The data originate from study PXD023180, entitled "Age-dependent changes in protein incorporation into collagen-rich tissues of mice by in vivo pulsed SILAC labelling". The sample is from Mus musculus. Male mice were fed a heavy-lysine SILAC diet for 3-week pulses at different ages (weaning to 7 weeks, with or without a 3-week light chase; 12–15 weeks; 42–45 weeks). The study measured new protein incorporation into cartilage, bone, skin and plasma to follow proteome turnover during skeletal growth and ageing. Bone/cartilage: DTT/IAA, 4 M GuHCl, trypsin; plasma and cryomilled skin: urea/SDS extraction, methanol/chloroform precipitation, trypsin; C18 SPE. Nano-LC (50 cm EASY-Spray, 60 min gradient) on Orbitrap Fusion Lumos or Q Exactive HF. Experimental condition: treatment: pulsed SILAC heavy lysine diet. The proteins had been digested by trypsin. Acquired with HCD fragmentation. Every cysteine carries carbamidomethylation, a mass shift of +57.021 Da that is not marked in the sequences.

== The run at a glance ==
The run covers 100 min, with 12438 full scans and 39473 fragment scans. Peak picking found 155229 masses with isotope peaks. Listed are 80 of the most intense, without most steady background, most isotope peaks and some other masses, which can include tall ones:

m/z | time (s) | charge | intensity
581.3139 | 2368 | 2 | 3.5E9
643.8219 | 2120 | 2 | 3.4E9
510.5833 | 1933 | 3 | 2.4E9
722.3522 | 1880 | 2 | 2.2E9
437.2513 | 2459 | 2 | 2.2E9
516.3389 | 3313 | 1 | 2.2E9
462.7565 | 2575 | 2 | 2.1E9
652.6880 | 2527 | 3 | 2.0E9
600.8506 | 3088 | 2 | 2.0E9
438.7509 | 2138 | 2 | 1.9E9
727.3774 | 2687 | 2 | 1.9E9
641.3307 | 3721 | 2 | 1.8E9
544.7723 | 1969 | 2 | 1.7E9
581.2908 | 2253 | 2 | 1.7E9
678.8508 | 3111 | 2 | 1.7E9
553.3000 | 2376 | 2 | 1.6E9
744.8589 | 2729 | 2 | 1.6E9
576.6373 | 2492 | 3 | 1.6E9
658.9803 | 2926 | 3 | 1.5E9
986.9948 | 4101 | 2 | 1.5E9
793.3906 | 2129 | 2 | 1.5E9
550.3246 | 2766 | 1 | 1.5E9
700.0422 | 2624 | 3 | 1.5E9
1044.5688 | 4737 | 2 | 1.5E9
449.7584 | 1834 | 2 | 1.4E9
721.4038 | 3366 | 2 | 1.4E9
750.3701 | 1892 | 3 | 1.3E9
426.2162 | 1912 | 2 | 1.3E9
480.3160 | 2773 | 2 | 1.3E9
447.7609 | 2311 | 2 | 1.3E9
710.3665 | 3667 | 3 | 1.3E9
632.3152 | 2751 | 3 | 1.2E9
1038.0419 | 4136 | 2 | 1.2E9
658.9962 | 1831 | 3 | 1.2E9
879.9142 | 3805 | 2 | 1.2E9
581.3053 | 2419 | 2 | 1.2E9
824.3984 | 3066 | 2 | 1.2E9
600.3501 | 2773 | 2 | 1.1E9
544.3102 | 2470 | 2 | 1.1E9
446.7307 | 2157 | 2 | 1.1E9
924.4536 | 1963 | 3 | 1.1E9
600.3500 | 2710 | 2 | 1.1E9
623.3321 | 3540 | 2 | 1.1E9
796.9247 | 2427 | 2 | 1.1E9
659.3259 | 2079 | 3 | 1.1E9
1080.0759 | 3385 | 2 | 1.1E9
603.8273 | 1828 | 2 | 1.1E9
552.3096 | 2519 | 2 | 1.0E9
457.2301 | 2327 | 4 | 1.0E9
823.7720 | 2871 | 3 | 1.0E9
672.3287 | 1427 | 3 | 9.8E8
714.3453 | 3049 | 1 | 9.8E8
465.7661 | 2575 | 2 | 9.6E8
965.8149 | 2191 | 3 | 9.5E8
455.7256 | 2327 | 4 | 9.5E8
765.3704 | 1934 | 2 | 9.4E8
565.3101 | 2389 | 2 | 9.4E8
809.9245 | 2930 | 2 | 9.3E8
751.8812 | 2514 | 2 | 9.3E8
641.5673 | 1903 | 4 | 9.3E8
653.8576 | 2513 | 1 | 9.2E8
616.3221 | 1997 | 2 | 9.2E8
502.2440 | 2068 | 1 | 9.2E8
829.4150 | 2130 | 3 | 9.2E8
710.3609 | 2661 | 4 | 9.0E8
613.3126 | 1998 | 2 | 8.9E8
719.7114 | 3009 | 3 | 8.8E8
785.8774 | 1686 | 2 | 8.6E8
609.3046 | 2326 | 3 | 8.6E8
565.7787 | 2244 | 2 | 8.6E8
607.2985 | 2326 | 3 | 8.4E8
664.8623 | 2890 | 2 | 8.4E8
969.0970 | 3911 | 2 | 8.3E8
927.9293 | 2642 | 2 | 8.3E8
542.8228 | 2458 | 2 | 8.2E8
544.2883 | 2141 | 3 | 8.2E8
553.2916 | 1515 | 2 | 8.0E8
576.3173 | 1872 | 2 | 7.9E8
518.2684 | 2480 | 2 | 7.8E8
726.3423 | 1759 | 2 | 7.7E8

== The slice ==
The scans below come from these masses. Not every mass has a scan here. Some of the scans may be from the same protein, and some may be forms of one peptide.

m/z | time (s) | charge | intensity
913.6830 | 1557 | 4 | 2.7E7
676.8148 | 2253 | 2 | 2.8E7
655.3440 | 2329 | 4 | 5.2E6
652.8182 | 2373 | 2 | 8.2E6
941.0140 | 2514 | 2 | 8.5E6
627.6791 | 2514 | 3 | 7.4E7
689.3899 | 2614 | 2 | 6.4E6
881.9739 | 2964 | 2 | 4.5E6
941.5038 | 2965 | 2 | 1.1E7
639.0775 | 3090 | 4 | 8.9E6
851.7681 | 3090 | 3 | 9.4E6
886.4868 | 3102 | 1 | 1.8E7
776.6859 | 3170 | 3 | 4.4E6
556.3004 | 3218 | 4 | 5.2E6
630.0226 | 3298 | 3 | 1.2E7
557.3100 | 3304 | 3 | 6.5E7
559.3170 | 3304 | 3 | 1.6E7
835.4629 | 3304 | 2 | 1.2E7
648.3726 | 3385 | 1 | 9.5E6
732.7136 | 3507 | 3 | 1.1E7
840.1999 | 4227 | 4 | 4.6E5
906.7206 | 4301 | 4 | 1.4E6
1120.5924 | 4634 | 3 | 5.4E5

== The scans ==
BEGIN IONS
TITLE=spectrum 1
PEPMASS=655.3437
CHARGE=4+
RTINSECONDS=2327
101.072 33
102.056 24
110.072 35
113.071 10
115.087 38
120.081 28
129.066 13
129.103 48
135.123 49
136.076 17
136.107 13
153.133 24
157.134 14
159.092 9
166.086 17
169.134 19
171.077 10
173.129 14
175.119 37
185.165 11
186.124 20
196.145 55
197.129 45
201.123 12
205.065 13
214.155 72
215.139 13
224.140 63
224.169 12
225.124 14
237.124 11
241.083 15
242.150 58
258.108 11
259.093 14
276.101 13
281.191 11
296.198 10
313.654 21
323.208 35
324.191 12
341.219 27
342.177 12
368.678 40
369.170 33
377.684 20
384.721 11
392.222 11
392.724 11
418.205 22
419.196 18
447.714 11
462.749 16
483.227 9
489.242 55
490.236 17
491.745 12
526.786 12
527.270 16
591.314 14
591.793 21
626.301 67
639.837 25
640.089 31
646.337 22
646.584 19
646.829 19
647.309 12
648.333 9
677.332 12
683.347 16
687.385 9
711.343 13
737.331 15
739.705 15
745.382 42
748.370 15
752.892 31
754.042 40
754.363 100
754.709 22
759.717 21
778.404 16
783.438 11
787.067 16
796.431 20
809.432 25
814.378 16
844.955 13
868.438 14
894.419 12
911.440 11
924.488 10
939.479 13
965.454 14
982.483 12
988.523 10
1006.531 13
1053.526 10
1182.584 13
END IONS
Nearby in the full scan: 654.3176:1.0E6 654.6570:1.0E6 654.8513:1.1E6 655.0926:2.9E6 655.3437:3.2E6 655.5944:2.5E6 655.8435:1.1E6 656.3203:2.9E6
Ion assignments: y1 +R = 175.119, y3 +NE = 418.205, y4 +A = 489.242, y5 +H = 626.301, y5(2+) = 313.654, y7 +RQ[Deamidated] = 911.440, y8 +A = 982.483, y8(2+) = 491.745, y11(2+) +EEL = 677.332, y19(3+) = 759.717, b2 +QL = 242.150, b3 +V = 341.219, y6-H2O = 737.331, y6-H2O(2+) = 369.170, y7-NH3 = 894.419, y7-NH3(2+) = 447.714, y8-NH3 = 965.454, y8-NH3(2+) = 483.227, b2-H2O = 224.140, b2-NH3 = 225.124, b3-H2O = 323.208, b3-NH3 = 324.191, b9-NH3 = 1006.531, b13-H2O(2+) = 752.892, b14-H2O(2+) = 809.432, b15-H2O(2+) = 844.955, a1 = 101.072, a2 = 214.155, internal-VPV = 296.198, internal-PVRDQS = 683.347, immonium E = 102.056, immonium H = 110.072
Leading candidate: QLVPVRDQSLQEELARQ[Deamidated]HANER selected as M+1
Confidence in the match: probable
Competing matches: none in contention

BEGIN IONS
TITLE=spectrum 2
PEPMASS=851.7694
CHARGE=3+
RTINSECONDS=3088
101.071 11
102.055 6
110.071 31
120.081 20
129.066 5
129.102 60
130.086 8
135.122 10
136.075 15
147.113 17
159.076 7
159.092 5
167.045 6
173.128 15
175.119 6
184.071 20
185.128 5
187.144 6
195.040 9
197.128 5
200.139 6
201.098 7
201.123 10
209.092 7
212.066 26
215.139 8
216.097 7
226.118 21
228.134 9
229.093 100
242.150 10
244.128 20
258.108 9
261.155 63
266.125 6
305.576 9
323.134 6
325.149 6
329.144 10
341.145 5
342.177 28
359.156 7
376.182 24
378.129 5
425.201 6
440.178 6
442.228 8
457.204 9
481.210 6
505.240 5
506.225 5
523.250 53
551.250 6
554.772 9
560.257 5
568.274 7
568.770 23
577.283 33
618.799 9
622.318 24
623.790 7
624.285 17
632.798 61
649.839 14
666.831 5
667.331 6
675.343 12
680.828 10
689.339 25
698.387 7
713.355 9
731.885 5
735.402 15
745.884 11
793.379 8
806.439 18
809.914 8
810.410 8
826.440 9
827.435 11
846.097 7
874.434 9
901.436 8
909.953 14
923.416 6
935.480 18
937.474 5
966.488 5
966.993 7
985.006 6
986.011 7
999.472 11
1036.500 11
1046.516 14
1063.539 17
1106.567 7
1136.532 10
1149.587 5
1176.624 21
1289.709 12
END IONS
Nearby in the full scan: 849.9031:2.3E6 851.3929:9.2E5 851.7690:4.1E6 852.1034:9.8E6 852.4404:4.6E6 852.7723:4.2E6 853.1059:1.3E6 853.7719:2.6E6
Ion assignments: y1 +K = 147.113, y2 +N = 261.155, y3 +D = 376.182, y4 +F = 523.250, y5 +V = 622.318, y6 +L = 735.402, y7 +A = 806.439, y8 +E = 935.480, y9 +Q = 1063.539, y10 +I = 1176.624, y11 +L = 1289.709, y17(2+) = 985.006, y19(2+) +DK = 1106.567, b2 +NN = 229.093, b3 +I = 342.177, b4 +D = 457.204, b6 +KL = 698.387, b9 +EGD = 999.472, b10 +H = 1136.532, b10(2+) = 568.770, b11(2+) +Q = 632.798, b12(2+) +L = 689.339, b13(2+) +I = 745.884, b14(2+) +Q = 809.914, b15(2+) +E = 874.434, b16(2+) +A = 909.953, b17(2+) +L = 966.488, y1-H2O = 129.102, y1-NH3 = 130.086, y2-NH3 = 244.128, y3-NH3 = 359.156, y4-H2O = 505.240, y4-NH3 = 506.225, y9-NH3 = 1046.516, b2-NH3 = 212.066, b3-NH3 = 325.149, b4-NH3 = 440.178, b5-NH3 = 568.274, b10-NH3(2+) = 560.257, b11-H2O(2+) = 623.790, b11-NH3(2+) = 624.285, b12-NH3(2+) = 680.828, b16-NH3(2+) = 901.436, a2 = 201.098, p-NH3(3+) = 846.097, internal-AL = 185.128, internal-NI-CO = 200.139, internal-NI = 228.134, internal-QL = 242.150, internal-QE = 258.108, internal-HQ = 266.125, internal-QEA = 329.144, internal-IQEA = 442.228, immonium Q = 101.071, immonium E = 102.055, immonium H = 110.071, immonium F = 120.081, b14(2+) iso1 = 810.410, b17(2+) iso1 = 966.993
Leading candidate: NNIDKLEGDHQLIQEALVFDNK
Confidence in the match: secure
Competing matches: none in contention

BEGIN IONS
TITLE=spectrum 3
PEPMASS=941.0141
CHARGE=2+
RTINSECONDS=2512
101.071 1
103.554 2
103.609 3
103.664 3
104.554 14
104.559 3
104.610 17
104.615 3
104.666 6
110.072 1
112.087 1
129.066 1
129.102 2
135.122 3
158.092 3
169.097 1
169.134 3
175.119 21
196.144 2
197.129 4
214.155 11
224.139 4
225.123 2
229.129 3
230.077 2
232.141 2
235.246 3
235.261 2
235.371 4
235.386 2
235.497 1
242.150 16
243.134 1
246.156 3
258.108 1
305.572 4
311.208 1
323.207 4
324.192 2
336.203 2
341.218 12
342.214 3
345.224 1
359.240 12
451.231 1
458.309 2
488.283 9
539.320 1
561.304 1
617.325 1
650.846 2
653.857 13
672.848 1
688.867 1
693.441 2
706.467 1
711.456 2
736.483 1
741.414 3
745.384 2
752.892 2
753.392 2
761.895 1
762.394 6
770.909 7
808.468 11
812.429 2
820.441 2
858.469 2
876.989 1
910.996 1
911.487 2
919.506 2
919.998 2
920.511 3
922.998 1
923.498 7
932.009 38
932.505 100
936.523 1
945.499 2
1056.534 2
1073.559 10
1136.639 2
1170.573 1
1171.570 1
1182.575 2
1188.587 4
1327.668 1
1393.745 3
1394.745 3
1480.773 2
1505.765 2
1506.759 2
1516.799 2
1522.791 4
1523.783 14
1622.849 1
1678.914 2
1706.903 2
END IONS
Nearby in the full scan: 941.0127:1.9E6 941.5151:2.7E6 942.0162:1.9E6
Ion assignments: y1 +R = 175.119, y2 +A = 246.156, y3 +L = 359.240, y4 +E = 488.283, y5 +E = 617.325, y6 +Q = 745.384, y7 +L = 858.469, y8 +S = 945.499, y9 +Q = 1073.559, y10 +D = 1188.587, y11(2+) +R = 672.848, y13(2+) +PV = 770.909, y14(2+) +V = 820.441, y15(2+) +L = 876.989, b2 +QL = 242.150, b3 +V = 341.218, b6 +PVR = 693.441, b7 +D = 808.468, b8 +Q = 936.523, b10 +SL = 1136.639, b12 +QE = 1393.745, b13 +E = 1522.791, b13(2+) = 761.895, b15 +LA = 1706.903, y1-NH3 = 158.092, y2-NH3 = 229.129, y3-NH3 = 342.214, y9-NH3 = 1056.534, y10-H2O = 1170.573, y10-NH3 = 1171.570, y11-NH3 = 1327.668, y13-NH3 = 1523.783, y13-NH3(2+) = 762.394, y14-NH3 = 1622.849, b2-H2O = 224.139, b2-NH3 = 225.123, b3-H2O = 323.207, b3-NH3 = 324.192, b8-NH3 = 919.506, b12-NH3(2+) = 688.867, b13-NH3 = 1505.765, b13-H2O(2+) = 752.892, a1 = 101.071, a2 = 214.155, a15 = 1678.914, p-H2O(2+) = 932.009, p-NH3(2+) = 932.505, internal-VP-CO = 169.134, internal-VP = 197.129, internal-EL = 243.134, internal-QE = 258.108, immonium R-NH3 = 112.087, b13-H2O(2+) iso1 = 753.392, b12 iso1 = 1394.745, b13-NH3 iso1 = 1506.759
Leading candidate: QLVPVRDQSLQEELAR
Confidence in the match: secure
Competing matches: none in contention

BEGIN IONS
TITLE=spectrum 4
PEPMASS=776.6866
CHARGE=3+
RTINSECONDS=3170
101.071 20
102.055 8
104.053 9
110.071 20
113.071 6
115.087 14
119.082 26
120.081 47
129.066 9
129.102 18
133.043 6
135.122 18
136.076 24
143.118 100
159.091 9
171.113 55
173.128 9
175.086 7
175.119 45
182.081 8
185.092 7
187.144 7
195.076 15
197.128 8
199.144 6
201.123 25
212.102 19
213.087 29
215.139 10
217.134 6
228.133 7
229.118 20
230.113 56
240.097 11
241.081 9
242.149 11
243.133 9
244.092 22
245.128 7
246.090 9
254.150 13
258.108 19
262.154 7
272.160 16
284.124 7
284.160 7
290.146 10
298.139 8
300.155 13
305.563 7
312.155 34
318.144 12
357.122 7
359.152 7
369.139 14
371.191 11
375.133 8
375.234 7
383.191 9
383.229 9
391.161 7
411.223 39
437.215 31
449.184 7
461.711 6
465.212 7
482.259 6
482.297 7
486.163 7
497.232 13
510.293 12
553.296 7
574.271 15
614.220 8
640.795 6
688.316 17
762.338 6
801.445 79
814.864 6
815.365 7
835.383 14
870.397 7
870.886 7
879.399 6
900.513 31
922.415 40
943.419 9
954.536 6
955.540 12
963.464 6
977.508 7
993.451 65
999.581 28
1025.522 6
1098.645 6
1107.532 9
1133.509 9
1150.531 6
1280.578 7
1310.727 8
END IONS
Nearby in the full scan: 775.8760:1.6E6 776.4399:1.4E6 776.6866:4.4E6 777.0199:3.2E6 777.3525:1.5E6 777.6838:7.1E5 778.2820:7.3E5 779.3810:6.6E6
Ion assignments: y1 +R = 175.119, y2 +D = 290.146, y3 +F = 437.215, y4 +H = 574.271, y5 +N = 688.316, y6 +F = 835.383, y7 +S = 922.415, y7(2+) = 461.711, y8 +A = 993.451, y8(2+) = 497.232, b2 +GI = 171.113, b3 +T = 272.160, y12-NH3(2+) = 762.338, b3-H2O = 254.150, b4-NH3 = 383.191, a2 = 143.118, internal-QMN[Deamidated] = 375.133, immonium Q = 101.071, immonium E = 102.055, immonium M = 104.053, immonium H = 110.071, immonium F = 120.081
Leading candidate: GITQEQMN[Deamidated]EFRASFNHFDR
Confidence in the match: uncertain
Competing matches: GITQ[Deamidated]EQMNEFRASFNHFDR [outside chance]; GITQEQ[Deamidated]MNEFRASFNHFDR [outside chance]

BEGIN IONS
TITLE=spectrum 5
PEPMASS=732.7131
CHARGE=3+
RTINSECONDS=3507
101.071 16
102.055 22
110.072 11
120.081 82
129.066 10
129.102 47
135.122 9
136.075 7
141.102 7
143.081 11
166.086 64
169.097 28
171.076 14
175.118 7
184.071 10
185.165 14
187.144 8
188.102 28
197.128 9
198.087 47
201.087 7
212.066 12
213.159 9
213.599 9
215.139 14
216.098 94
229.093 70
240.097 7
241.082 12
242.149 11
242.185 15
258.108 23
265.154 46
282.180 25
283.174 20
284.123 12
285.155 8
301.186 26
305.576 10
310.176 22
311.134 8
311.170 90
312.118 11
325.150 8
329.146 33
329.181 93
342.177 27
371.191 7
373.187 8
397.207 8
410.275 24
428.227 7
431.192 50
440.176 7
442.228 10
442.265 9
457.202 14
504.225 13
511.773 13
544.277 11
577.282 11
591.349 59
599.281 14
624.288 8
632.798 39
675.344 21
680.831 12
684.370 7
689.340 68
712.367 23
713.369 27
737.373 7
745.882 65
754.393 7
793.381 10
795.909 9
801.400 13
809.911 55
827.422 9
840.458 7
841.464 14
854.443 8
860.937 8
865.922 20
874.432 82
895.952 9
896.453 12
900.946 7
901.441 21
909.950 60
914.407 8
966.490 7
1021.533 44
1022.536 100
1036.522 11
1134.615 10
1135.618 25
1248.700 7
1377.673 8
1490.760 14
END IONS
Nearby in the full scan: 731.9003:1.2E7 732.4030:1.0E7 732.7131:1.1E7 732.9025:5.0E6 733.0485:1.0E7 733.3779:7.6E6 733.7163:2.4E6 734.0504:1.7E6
Relative to scan 2, the neutral mass is about 357.17 Da lighter. Recurring here: scan 2's b4, b11(2+), b12(2+), b13(2+), b14(2+), b15(2+), b16(2+) and b17(2+). Moved by the same mass: scan 2's y4 to 166.086 (y1 here), y5 to 265.154 (y2 here).
Ion assignments: y1 +F = 166.086, y2 +V = 265.154, b2 +NN = 229.093, b3 +I = 342.177, b4 +D = 457.202, b7 +KLE = 827.422, b11(2+) = 632.798, b12 +L = 1377.673, b12(2+) = 689.340, b13 +I = 1490.760, b13(2+) = 745.882, b14(2+) +Q = 809.911, b15(2+) +E = 874.432, b16(2+) +A = 909.950, b17(2+) +L = 966.490, b2-NH3 = 212.066, b3-NH3 = 325.150, b4-NH3 = 440.176, b11-NH3(2+) = 624.288, b12-NH3(2+) = 680.831, b13-NH3(2+) = 737.373, b14-NH3(2+) = 801.400, b15-NH3(2+) = 865.922, b16-H2O(2+) = 900.946, b16-NH3(2+) = 901.441, internal-QEA-H2O = 311.134, internal-QEA = 329.146, internal-IQE = 371.191, internal-IQEA = 442.228, immonium Q = 101.071, immonium E = 102.055, immonium H = 110.072, immonium F = 120.081
Leading candidate: NNIDKLEGDHQLIQEALVF
Confidence in the match: secure
Competing matches: none in contention

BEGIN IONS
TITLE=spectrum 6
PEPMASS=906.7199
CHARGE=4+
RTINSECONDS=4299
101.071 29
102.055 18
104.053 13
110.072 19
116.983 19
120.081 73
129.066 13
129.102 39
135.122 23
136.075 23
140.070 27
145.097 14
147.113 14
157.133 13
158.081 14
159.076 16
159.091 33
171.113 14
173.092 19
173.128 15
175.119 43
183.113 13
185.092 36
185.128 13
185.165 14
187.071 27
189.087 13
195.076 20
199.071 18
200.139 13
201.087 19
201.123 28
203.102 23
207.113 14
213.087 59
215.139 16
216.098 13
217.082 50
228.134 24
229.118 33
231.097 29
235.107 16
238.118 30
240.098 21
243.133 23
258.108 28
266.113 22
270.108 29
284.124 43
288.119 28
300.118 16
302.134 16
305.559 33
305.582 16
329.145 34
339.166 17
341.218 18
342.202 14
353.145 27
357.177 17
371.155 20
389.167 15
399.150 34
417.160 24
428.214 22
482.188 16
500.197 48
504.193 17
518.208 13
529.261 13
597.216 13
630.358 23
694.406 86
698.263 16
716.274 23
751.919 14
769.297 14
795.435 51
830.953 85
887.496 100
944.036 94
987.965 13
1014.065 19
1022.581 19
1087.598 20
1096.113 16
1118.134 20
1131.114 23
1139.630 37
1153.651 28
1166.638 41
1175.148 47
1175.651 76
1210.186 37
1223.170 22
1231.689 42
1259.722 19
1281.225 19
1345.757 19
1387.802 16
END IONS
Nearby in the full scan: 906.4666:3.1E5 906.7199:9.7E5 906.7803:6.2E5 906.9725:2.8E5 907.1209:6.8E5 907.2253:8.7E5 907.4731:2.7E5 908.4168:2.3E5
Ion assignments: y1 +R = 175.119, y10(2+) = 630.358, y11 +K = 1387.802, y11(2+) = 694.406, y12(2+) +D = 751.919, y13(2+) +S = 795.435, y14(2+) +A = 830.953, y15(2+) +L = 887.496, y16(2+) +I = 944.036, b2 +ET = 231.097, b3 +A = 302.134, b4 +D = 417.160, b5 +T = 518.208, b2-H2O = 213.087, b3-H2O = 284.124, b4-H2O = 399.150, b5-H2O = 500.197, b7-H2O = 716.274, a1 = 102.055, a2 = 203.102, a4 = 389.167, internal-TAD-H2O = 270.108, internal-TAD = 288.119, internal-Q[Deamidated]VI = 342.202, internal-SDKP = 428.214, immonium F = 120.081, immonium Y = 136.075
Leading candidate: ETADTDTAEQ[Deamidated]VIASFRILASDKPYILAEELRR selected as M+1
Confidence in the match: uncertain
Competing matches: ETADTDTAEQVIASFRILASDKPYILAEELRR selected as M+2 [outside chance]

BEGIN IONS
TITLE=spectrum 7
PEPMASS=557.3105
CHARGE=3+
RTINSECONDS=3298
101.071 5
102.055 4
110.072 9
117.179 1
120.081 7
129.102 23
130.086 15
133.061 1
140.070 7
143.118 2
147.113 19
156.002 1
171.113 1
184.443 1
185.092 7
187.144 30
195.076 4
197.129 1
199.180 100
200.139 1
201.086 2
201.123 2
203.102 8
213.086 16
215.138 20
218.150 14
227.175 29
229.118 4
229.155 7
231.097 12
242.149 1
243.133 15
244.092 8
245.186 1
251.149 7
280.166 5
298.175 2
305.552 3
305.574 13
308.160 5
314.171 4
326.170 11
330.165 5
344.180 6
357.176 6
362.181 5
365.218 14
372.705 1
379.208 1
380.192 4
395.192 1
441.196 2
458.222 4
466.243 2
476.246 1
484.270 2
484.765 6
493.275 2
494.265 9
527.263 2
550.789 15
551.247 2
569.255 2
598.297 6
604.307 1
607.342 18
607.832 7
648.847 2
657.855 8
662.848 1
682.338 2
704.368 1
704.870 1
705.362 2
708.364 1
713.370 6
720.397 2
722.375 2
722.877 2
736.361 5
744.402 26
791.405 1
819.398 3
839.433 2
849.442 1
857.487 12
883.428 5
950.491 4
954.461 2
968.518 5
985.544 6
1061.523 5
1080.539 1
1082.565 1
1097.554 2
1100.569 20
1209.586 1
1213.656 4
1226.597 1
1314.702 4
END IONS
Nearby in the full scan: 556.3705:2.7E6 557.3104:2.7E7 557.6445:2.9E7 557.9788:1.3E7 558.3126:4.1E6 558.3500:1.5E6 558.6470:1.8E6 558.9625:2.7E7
Ion assignments: y1 +K = 147.113, y2 +A = 218.150, y3 +F = 365.218, y4 +E = 494.265, y5 +L = 607.342, y6 +H = 744.402, y6(2+) = 372.705, y7 +L = 857.487, y8 +Q = 985.544, y8(2+) = 493.275, y9 +D = 1100.569, y9(2+) = 550.789, y10 +I = 1213.656, y11 +T = 1314.702, y11(2+) = 657.855, y12(2+) +E = 722.375, b2 +LL = 227.175, y1-H2O = 129.102, y1-NH3 = 130.086, y2-H2O = 200.139, y2-NH3 = 201.123, y4-H2O = 476.246, y8-NH3 = 968.518, y8-H2O(2+) = 484.270, y8-NH3(2+) = 484.765, y9-H2O = 1082.565, y11-H2O(2+) = 648.847, y12-H2O(2+) = 713.370, a2 = 199.180, internal-TI-CO = 187.144, internal-TI-H2O = 197.129, internal-ET-CO = 203.102, internal-ET-H2O = 213.086, internal-TI = 215.138, internal-ID = 229.118, internal-ET = 231.097, internal-QL = 242.149, internal-LE = 243.133, internal-DQ = 244.092, internal-LH = 251.149, internal-LET-H2O = 326.170, internal-TID = 330.165, internal-LET = 344.180, internal-IDQ = 357.176, internal-HLE-H2O = 362.181, internal-QLH = 379.208, internal-HLE = 380.192, internal-TIDQ = 458.222, internal-HLEF = 527.263, immonium Q = 101.071, immonium E = 102.055, immonium H = 110.072, immonium F = 120.081, y12(2+) iso1 = 722.877
Leading candidate: LLETIDQLHLEFAK
Confidence in the match: secure
Competing matches: none in contention

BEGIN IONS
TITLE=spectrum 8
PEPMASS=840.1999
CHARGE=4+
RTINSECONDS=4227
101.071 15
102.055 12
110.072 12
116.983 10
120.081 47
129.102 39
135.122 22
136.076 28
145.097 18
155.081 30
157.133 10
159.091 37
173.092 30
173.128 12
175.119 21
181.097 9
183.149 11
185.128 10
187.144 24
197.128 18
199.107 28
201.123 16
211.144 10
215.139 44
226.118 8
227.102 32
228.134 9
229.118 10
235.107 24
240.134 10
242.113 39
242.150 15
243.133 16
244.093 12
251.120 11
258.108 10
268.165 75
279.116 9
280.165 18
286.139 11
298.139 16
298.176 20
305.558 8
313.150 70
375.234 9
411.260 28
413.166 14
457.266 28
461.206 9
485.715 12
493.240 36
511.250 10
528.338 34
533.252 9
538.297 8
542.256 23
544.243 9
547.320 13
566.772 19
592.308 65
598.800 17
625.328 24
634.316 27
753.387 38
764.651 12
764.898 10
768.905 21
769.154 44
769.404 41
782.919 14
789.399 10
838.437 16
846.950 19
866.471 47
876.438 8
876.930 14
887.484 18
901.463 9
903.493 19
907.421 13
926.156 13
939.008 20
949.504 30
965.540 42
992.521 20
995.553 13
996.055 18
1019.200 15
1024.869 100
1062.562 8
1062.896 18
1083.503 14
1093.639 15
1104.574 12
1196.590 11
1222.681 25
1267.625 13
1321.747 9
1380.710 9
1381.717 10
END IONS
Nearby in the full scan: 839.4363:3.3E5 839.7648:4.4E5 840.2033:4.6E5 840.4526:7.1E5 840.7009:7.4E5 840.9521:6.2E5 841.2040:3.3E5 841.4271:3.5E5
Ion assignments: y1 +R = 175.119, y3 +SI = 375.234, y4 +Y = 538.297, y5 +S = 625.328, y6 +Q = 753.387, y7 +I = 866.471, y8 +V = 965.540, y9 +K = 1093.639, y9(2+) = 547.320, y10 +E = 1222.681, y11 +V = 1321.747, y13(2+) +NE = 782.919, y14(2+) +Q = 846.950, y15(2+) +I = 903.493, y16(2+) +A = 939.008, y17(2+) +L = 995.553, y23(3+) = 887.484, y25(3+) +AD = 949.504, y26(3+) +E = 992.521, y27(3+) +P = 1024.869, y27(4+) = 768.905, y28(3+) +L = 1062.562, b2 +AT = 173.092, y14-NH3(2+) = 838.437, b2-H2O = 155.081, b3-H2O = 268.165, a2 = 145.097, internal-ADG = 244.093, internal-PEA = 298.139, internal-PEAD = 413.166, immonium Q = 101.071, immonium E = 102.055, immonium Y = 136.076, y27(4+) iso1 = 769.154, y27(4+) iso2 = 769.404, y17(2+) iso1 = 996.055, y28(3+) iso1 = 1062.896
Leading candidate: ATLPEADGERQSILAIQNEVEKVIQSYSIR
Confidence in the match: secure
Competing matches: none in contention

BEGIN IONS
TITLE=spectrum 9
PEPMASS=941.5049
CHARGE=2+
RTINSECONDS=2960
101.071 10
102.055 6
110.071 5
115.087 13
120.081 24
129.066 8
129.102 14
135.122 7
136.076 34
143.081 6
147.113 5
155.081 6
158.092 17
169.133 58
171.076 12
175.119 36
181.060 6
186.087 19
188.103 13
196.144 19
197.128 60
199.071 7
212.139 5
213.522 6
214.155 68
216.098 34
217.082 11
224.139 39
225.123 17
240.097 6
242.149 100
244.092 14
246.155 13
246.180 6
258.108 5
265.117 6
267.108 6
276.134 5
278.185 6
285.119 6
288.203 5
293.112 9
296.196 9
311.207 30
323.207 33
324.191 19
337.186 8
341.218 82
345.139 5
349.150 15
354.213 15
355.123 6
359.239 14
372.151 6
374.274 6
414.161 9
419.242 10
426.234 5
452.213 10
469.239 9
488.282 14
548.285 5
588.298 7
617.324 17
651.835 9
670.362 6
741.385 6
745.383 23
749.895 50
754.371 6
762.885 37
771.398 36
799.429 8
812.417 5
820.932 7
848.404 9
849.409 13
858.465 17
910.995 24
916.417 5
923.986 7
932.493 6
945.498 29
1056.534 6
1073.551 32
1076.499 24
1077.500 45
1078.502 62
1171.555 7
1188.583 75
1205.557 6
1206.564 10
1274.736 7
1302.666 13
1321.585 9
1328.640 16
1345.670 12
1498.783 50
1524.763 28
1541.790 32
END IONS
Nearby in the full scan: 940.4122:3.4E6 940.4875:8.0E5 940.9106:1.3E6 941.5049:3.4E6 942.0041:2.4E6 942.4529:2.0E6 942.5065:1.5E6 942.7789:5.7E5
Relative to scan 3, the neutral mass is about 0.98 Da heavier. Shared peaks include that scan's y3, y4, y5, y6, y7, y8, y9 and y10. Moved by the same mass, divided by the ion's charge: scan 3's y13(2+) to 771.398, y14(2+) to 820.932.
Ion assignments: y1 +R = 175.119, y2 +A = 246.155, y3 +L = 359.239, y4 +E = 488.282, y5 +E = 617.324, y6 +Q = 745.383, y7 +L = 858.465, y8 +S = 945.498, y9 +Q = 1073.551, y10 +D = 1188.583, y11 +R[Deamidated] = 1345.670, y13 +PV = 1541.790, y13(2+) = 771.398, y14(2+) +V = 820.932, b2 +QL = 242.149, b3 +V = 341.218, y1-NH3 = 158.092, y9-NH3 = 1056.534, y10-NH3 = 1171.555, y11-NH3 = 1328.640, y13-NH3 = 1524.763, y13-NH3(2+) = 762.885, y14-NH3(2+) = 812.417, b2-H2O = 224.139, b2-NH3 = 225.123, b3-H2O = 323.207, b3-NH3 = 324.191, a1 = 101.071, a2 = 214.155, p-H2O(2+) = 932.493, internal-VP-CO = 169.133, internal-QS-CO = 188.103, internal-VP = 197.128, internal-QS = 216.098, internal-QE-H2O = 240.097, internal-DQ = 244.092, internal-QE = 258.108, internal-VPV = 296.196, internal-PVR[Deamidated] = 354.213, internal-PVR[Deamidated]D = 469.239, immonium E = 102.055
Leading candidate: QLVPVR[Deamidated]DQSLQEELAR
Confidence in the match: probable
Competing matches: none in contention

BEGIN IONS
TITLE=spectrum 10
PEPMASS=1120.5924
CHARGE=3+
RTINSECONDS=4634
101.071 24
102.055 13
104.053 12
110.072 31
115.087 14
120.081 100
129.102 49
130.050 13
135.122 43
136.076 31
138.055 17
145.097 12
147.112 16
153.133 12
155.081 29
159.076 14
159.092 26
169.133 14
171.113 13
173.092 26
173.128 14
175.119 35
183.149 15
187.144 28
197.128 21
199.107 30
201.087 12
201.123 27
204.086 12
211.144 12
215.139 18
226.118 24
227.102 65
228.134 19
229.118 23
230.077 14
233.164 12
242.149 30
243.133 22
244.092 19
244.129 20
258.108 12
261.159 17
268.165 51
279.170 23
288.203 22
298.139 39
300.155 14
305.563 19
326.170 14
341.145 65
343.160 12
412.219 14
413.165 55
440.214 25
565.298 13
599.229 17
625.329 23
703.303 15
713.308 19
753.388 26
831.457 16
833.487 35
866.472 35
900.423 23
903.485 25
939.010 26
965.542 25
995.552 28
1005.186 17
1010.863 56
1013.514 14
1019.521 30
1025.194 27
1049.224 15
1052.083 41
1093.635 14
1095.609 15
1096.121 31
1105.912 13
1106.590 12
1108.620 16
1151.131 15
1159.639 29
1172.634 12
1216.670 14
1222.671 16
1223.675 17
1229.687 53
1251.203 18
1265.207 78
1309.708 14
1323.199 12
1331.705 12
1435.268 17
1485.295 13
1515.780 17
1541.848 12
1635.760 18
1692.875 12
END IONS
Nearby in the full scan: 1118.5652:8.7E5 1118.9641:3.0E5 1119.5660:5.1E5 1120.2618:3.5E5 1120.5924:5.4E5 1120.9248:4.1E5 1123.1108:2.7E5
Ion assignments: y1 +R = 175.119, y2 +I = 288.203, y5 +SYS = 625.329, y6 +Q = 753.388, y7 +I = 866.472, y8 +V = 965.542, y9 +K = 1093.635, y10 +E = 1222.671, y14 = 1692.875, y15(2+) +I = 903.485, y16(2+) +A = 939.010, y17(2+) +L = 995.552, y18(2+) +I = 1052.083, y19(2+) +S = 1095.609, y20(2+) +Q = 1159.639, b2 +AT = 173.092, y20-NH3(2+) = 1151.131, b2-H2O = 155.081, b3-H2O = 268.165, b6-H2O = 565.298, a2 = 145.097, internal-ADG = 244.092, internal-PEA = 298.139, internal-NEV = 343.160, internal-PEAD = 413.165, internal-PEADGE = 599.229, immonium Q = 101.071, immonium E = 102.055, immonium Y = 136.076, y10 iso1 = 1223.675
Leading candidate: ATLPEADGERQSILAIQNEVEKVIQSYSIR selected as M+2
Confidence in the match: probable
Competing matches: ATLPEADGERQ[Deamidated]SILAIQNEVEKVIQSYSIR selected as M+1 [outside chance]

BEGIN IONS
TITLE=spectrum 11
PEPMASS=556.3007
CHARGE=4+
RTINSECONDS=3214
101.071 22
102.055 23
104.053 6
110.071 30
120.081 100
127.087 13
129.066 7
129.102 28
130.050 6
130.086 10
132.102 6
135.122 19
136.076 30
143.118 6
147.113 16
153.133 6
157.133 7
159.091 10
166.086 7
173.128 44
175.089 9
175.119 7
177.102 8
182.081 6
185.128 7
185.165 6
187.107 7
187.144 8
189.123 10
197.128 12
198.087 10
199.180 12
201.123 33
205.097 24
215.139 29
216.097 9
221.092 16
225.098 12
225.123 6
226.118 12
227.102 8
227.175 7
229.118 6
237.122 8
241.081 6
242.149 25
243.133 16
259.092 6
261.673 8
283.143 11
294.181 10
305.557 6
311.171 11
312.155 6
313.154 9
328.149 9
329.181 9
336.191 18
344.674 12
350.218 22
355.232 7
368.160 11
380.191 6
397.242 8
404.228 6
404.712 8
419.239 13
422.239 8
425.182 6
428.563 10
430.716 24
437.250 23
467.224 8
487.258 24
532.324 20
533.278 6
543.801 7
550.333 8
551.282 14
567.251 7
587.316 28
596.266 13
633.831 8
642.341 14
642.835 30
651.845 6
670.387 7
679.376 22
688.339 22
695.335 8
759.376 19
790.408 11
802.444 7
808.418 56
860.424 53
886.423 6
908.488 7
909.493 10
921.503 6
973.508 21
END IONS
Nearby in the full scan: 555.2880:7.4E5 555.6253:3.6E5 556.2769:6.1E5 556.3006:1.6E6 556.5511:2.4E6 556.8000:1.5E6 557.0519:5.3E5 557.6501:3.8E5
Ion assignments: y1 +K = 147.113, y2 +F = 294.181, y3 +Q = 422.239, y4 +E = 551.282, y5 +H = 688.339, y5(2+) = 344.674, y6 +A = 759.376, y6(2+) = 380.191, y7 +T = 860.424, y7(2+) = 430.716, y8 +I = 973.508, y8(2+) = 487.258, y9(2+) +L = 543.801, y10(2+) +S = 587.316, b3 +IVH = 350.218, b4 +S = 437.250, b5 +I = 550.333, b6 +E = 679.376, b7 +E = 808.418, b7(2+) = 404.712, b8 +I = 921.503, y1-H2O = 129.102, y1-NH3 = 130.086, y3-H2O = 404.228, y11-H2O(2+) = 642.341, y11-NH3(2+) = 642.835, b4-H2O = 419.239, b5-H2O = 532.324, b7-H2O = 790.408, a2 = 185.165, internal-SI-CO = 173.128, internal-IT-CO = 187.144, internal-IT-H2O = 197.128, internal-QS-H2O = 198.087, internal-LI-CO = 199.180, internal-SI = 201.123, internal-IT = 215.139, internal-QS = 216.097, internal-HS = 225.098, internal-IE-H2O = 225.123, internal-LI = 227.175, internal-EE-H2O = 241.081, internal-IQ = 242.149, internal-IE = 243.133, internal-EE = 259.092, internal-IQS-H2O = 311.171, internal-IQS = 329.181, internal-HSIE = 467.224, immonium Q = 101.071, immonium E = 102.055, immonium H = 110.071, immonium F = 120.081
Leading candidate: IVHSIEEIQSLITAHEQFK
Confidence in the match: secure
Competing matches: none in contention

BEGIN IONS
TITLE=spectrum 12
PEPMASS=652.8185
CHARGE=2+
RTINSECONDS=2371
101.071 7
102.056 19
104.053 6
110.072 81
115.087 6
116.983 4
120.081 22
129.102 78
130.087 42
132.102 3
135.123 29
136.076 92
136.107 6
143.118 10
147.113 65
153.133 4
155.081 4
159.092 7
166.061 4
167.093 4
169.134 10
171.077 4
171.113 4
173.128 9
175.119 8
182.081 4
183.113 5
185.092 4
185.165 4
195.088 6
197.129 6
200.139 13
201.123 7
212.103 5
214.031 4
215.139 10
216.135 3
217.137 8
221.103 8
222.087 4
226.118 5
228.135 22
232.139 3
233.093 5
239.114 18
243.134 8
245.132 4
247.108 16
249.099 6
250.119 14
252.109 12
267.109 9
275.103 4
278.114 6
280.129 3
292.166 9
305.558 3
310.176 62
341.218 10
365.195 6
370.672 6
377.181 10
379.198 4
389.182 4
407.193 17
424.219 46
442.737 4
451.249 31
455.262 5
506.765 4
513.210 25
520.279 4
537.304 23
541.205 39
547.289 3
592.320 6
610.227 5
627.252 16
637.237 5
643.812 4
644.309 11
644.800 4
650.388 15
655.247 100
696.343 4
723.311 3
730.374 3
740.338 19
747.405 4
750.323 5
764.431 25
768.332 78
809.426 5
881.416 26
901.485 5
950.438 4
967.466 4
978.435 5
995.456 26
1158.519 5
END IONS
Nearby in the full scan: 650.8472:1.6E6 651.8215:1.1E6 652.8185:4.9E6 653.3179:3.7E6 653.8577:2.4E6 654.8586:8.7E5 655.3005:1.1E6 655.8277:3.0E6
Ion assignments: y1 +K = 147.113, y2 +Y = 310.176, y3 +N = 424.219, y4 +I = 537.304, y5 +I = 650.388, y6 +N = 764.431, y7 +H = 901.485, y7(2+) = 451.249, b2 +[Gln->pyro-Glu]-QY = 275.103, b4 +EH = 541.205, b5 +N = 655.247, b6 +I = 768.332, b7 +I = 881.416, b8 +N = 995.456, b9 +Y = 1158.519, y1-H2O = 129.102, y1-NH3 = 130.087, y2-H2O = 292.166, y3-NH3 = 407.193, y4-NH3 = 520.279, y6-NH3 = 747.405, y7-NH3(2+) = 442.737, y8-H2O(2+) = 506.765, b5-H2O = 637.237, b6-H2O = 750.323, b8-NH3 = 978.435, a2 = 247.108, a4 = 513.210, a5 = 627.252, a6 = 740.338, a8 = 967.466, p-H2O(2+) = 643.812, p-NH3(2+) = 644.309, internal-NI-CO = 200.139, internal-NI = 228.135, internal-EH-CO = 239.114, internal-EH-H2O = 249.099, internal-NY-CO = 250.119, internal-HN = 252.109, internal-EH = 267.109, internal-NY = 278.114, internal-NII = 341.218, internal-HNI = 365.195, internal-NIIN = 455.262, immonium Q = 101.071, immonium E = 102.056, immonium H = 110.072, immonium Y = 136.076
Leading candidate: [Gln->pyro-Glu]-QYEHNIINYK
Confidence in the match: secure
Competing matches: none in contention

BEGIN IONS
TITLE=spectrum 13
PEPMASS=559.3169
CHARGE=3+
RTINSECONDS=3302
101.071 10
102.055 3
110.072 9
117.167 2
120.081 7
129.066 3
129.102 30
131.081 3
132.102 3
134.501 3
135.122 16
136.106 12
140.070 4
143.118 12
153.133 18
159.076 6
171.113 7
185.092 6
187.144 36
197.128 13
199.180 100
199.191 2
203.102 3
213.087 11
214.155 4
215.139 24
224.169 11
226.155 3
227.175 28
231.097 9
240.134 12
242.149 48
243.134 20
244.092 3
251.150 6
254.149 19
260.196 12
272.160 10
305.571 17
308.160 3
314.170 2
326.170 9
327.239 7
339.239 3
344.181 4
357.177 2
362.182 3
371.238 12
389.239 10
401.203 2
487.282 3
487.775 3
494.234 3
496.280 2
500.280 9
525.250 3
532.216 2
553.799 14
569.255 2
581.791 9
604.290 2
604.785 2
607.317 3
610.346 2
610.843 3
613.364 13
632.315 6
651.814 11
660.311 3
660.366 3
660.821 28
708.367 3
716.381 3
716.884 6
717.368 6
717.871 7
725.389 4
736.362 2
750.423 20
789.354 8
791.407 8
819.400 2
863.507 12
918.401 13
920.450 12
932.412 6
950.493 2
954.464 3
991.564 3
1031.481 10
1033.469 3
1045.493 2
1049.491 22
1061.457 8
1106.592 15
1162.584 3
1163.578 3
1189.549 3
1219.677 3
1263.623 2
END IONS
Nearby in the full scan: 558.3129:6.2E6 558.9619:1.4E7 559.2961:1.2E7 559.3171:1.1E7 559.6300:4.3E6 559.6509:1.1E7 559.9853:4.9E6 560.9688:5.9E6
Against scan 7, this peptide measures about 6.02 Da heavier. Recurring here: scan 7's b2. Moved by the same mass: that scan's y1 to 153.133, y2 to 224.169, y3 to 371.238, y4 to 500.280, y5 to 613.364.
Ion assignments: y1 +K[Label:13C(6)] = 153.133, y2 +A = 224.169, y3 +F = 371.238, y4 +E = 500.280, y5 +L = 613.364, y6 +H = 750.423, y7 +L = 863.507, y8 +Q = 991.564, y9 +D = 1106.592, y9(2+) = 553.799, y10 +I = 1219.677, y10(2+) = 610.346, y12(2+) +ET = 725.389, b2 +LL = 227.175, y1-H2O = 135.122, y1-NH3 = 136.106, y8-H2O(2+) = 487.282, y8-NH3(2+) = 487.775, y12-H2O(2+) = 716.381, a2 = 199.180, internal-LET-H2O = 326.170, internal-LET = 344.181, internal-IDQ = 357.177, internal-DQLH = 494.234, immonium Q = 101.071, immonium E = 102.055, immonium H = 110.072, immonium F = 120.081, y10(2+) iso1 = 610.843
Leading candidate: LLETIDQLHLEFAK[Label:13C(6)]
Confidence in the match: secure
Competing matches: none in contention

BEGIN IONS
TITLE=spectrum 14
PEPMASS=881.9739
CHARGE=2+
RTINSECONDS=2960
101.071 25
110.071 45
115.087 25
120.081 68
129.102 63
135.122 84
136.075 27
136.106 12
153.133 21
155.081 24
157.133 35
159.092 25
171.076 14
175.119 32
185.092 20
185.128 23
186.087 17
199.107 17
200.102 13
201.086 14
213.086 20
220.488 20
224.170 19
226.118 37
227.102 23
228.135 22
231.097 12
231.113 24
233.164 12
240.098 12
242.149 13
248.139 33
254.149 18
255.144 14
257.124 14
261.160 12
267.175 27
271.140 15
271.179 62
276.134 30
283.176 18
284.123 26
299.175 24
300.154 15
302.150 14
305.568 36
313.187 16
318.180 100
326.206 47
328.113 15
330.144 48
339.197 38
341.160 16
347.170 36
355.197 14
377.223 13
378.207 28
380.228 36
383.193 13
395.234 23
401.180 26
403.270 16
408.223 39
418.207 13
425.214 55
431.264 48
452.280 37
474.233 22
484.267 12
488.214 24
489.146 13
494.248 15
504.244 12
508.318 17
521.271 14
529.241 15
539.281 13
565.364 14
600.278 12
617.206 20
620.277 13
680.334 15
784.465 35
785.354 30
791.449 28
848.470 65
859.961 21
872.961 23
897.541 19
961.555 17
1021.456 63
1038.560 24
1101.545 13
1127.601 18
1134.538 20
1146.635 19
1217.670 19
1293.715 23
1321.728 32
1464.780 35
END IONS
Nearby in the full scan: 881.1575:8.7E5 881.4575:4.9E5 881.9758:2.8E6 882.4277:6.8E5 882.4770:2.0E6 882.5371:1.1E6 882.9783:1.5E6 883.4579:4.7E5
Ion assignments: y1 +K[Label:13C(6)] = 153.133, y2 +N = 267.175, y3 +Q = 395.234, y4 +I = 508.318, y6 +PW = 791.449, y7 +G = 848.470, y8 +I = 961.555, y10 +NA = 1146.635, y11 +A = 1217.670, b2 +QF = 276.134, b3 +A = 347.170, b4 +A = 418.207, y1-H2O = 135.122, y1-NH3 = 136.106, y3-H2O = 377.223, y3-NH3 = 378.207, b3-NH3 = 330.144, b4-NH3 = 401.180, b5-NH3 = 529.241, b6-NH3 = 600.278, b8-NH3 = 785.354, a1 = 101.071, a2 = 248.139, p-H2O(2+) = 872.961, internal-AIG = 242.149, internal-ANA = 257.124, internal-AAQ = 271.140, internal-GPW = 341.160, immonium F = 120.081, immonium W = 159.092
Leading candidate: QFAAQANAIGPWIQNK[Label:13C(6)]
Confidence in the match: secure
Competing matches: none in contention

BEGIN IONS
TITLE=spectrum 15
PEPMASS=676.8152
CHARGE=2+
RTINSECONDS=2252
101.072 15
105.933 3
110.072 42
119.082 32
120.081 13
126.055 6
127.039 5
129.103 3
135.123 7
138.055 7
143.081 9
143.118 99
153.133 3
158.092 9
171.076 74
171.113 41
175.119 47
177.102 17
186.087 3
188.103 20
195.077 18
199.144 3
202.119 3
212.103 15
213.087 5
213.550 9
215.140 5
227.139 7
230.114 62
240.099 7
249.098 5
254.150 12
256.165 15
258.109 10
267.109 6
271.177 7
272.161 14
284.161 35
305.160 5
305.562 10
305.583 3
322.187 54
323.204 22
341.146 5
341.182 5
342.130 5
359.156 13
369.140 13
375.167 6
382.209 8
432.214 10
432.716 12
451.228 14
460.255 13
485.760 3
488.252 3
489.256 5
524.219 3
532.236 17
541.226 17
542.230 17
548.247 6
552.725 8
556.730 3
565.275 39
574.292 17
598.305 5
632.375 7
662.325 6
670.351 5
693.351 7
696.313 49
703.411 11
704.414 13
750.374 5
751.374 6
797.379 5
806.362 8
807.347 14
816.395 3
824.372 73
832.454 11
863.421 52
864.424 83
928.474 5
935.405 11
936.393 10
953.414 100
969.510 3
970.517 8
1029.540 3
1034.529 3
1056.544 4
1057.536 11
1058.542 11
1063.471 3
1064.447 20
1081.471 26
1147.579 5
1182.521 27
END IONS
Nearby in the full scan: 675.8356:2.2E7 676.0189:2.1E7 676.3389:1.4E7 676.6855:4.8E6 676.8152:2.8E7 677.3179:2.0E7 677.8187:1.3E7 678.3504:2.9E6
Ion assignments: y1 +R = 175.119, y2 +F = 322.187, y3 +E = 451.228, y4 +N = 565.275, y5 +M = 696.313, y6 +Q = 824.372, y7 +E = 953.414, y8 +Q = 1081.471, y9 +T = 1182.521, b2 +GI = 171.113, b3 +T = 272.161, y1-NH3 = 158.092, y2-NH3 = 305.160, y4-NH3 = 548.247, y6-H2O = 806.362, y6-NH3 = 807.347, y7-H2O = 935.405, y7-NH3 = 936.393, y8-H2O = 1063.471, y8-NH3 = 1064.447, y8-H2O(2+) = 532.236, b3-H2O = 254.150, b4-H2O = 382.209, a2 = 143.118, internal-TQ-CO = 202.119, internal-TQ-H2O = 212.103, internal-IT = 215.140, internal-TQ = 230.114, internal-QE-H2O = 240.099, internal-QE = 258.109, internal-TQE-H2O = 341.146, internal-TQE = 359.156, immonium Q = 101.072, immonium F = 120.081
Leading candidate: GITQEQMNEFR
Confidence in the match: secure
Competing matches: none in contention

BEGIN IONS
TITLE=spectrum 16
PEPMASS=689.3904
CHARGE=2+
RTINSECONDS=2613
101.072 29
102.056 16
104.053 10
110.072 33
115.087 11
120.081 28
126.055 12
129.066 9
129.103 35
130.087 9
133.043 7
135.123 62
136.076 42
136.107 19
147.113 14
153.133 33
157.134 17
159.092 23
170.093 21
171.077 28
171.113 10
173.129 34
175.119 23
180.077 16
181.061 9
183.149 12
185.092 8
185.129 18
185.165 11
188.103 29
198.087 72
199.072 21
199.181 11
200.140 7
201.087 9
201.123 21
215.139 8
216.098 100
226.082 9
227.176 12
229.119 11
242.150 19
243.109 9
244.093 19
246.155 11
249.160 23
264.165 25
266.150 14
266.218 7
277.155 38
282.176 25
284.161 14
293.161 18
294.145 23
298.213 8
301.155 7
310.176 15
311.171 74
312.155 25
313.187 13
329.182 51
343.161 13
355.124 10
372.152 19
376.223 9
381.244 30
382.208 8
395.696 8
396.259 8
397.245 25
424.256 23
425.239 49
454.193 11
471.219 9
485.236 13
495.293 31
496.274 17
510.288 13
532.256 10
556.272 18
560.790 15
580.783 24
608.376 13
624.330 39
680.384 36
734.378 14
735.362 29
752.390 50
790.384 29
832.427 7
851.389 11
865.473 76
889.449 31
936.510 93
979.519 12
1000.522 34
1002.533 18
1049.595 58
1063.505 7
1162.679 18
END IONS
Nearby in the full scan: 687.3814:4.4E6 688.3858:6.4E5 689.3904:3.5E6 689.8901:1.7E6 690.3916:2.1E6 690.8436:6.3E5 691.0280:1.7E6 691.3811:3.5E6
Ion assignments: y1 +K[Label:13C(6)] = 153.133, y2 +E = 282.176, y3 +V = 381.244, y4 +E = 510.288, y5 +N = 624.330, y6 +Q = 752.390, y7 +I = 865.473, y8 +A = 936.510, y9 +L = 1049.595, y10 +I = 1162.679, b2 +QS = 216.098, b3 +I = 329.182, y1-H2O = 135.123, y1-NH3 = 136.107, y2-H2O = 264.165, y6-H2O = 734.378, y6-NH3 = 735.362, b2-H2O = 198.087, b2-NH3 = 199.072, b3-H2O = 311.171, b3-NH3 = 312.155, b4-H2O = 424.256, b4-NH3 = 425.239, b5-H2O = 495.293, b5-NH3 = 496.274, b6-H2O = 608.376, b9-H2O = 979.519, a1 = 101.072, a2 = 188.103, p-H2O(2+) = 680.384, internal-LA-CO = 157.134, internal-SI-CO = 173.129, internal-LA = 185.129, internal-IL-CO = 199.181, internal-SI = 201.123, internal-NE-H2O = 226.082, internal-IL = 227.176, internal-EV = 229.119, internal-IQ = 242.150, internal-QN = 243.109, internal-NE = 244.093, internal-ILA = 298.213, internal-AIQ = 313.187, internal-NEV = 343.161, internal-QNE = 372.152, internal-QNEV = 471.219, internal-IQNE = 485.236, immonium E = 102.056
Leading candidate: QSILAIQNEVEK[Label:13C(6)]
Confidence in the match: secure
Competing matches: none in contention

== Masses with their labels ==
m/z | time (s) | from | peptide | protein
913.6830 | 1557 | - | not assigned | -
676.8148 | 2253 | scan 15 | GITQEQMNEFR | Actn2
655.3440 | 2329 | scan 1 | QLVPVRDQSLQEELARQ[Deamidated]HANER selected as M+1 | Actn2
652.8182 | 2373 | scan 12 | [Gln->pyro-Glu]-QYEHNIINYK | Actn2
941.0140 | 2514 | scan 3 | QLVPVRDQSLQEELAR | Actn2
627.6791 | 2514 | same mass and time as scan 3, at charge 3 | QLVPVRDQSLQEELAR | Actn2
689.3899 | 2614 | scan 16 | QSILAIQNEVEK[Label:13C(6)] | Actn2
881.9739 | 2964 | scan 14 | QFAAQANAIGPWIQNK[Label:13C(6)] | Actn2
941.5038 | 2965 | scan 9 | QLVPVR[Deamidated]DQSLQEELAR | Actn2
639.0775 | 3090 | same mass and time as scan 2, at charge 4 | NNIDKLEGDHQLIQEALVFDNK | Actn2
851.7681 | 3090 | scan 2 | NNIDKLEGDHQLIQEALVFDNK | Actn2
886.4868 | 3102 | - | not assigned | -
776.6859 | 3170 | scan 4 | GITQEQMN[Deamidated]EFRASFNHFDR (uncertain) | Actn2
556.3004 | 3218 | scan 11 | IVHSIEEIQSLITAHEQFK | Actn2
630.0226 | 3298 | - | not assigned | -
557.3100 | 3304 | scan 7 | LLETIDQLHLEFAK | Actn2
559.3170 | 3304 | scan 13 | LLETIDQLHLEFAK[Label:13C(6)] | Actn2
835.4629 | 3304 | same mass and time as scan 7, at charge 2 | LLETIDQLHLEFAK | Actn2
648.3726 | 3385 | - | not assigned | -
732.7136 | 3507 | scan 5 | NNIDKLEGDHQLIQEALVF | Actn2
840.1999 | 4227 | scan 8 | ATLPEADGERQSILAIQNEVEKVIQSYSIR | Actn2
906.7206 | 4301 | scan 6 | ETADTDTAEQ[Deamidated]VIASFRILASDKPYILAEELRR selected as M+1 (uncertain) | Actn2
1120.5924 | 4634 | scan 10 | ATLPEADGERQSILAIQNEVEKVIQSYSIR selected as M+2 | Actn2

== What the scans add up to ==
- Scans 1, 2, 3, 4, 5, 6, 7, 8, 9, 10, 11, 12, 13, 14, 15 and 16: 13 peptides of Alpha-actinin-2 (Actn2, Q9JI91). These scans cover residues 510-523, 544-592, 616-637, 641-656, 680-711, 749-767 and 821-852 of its 894 residues.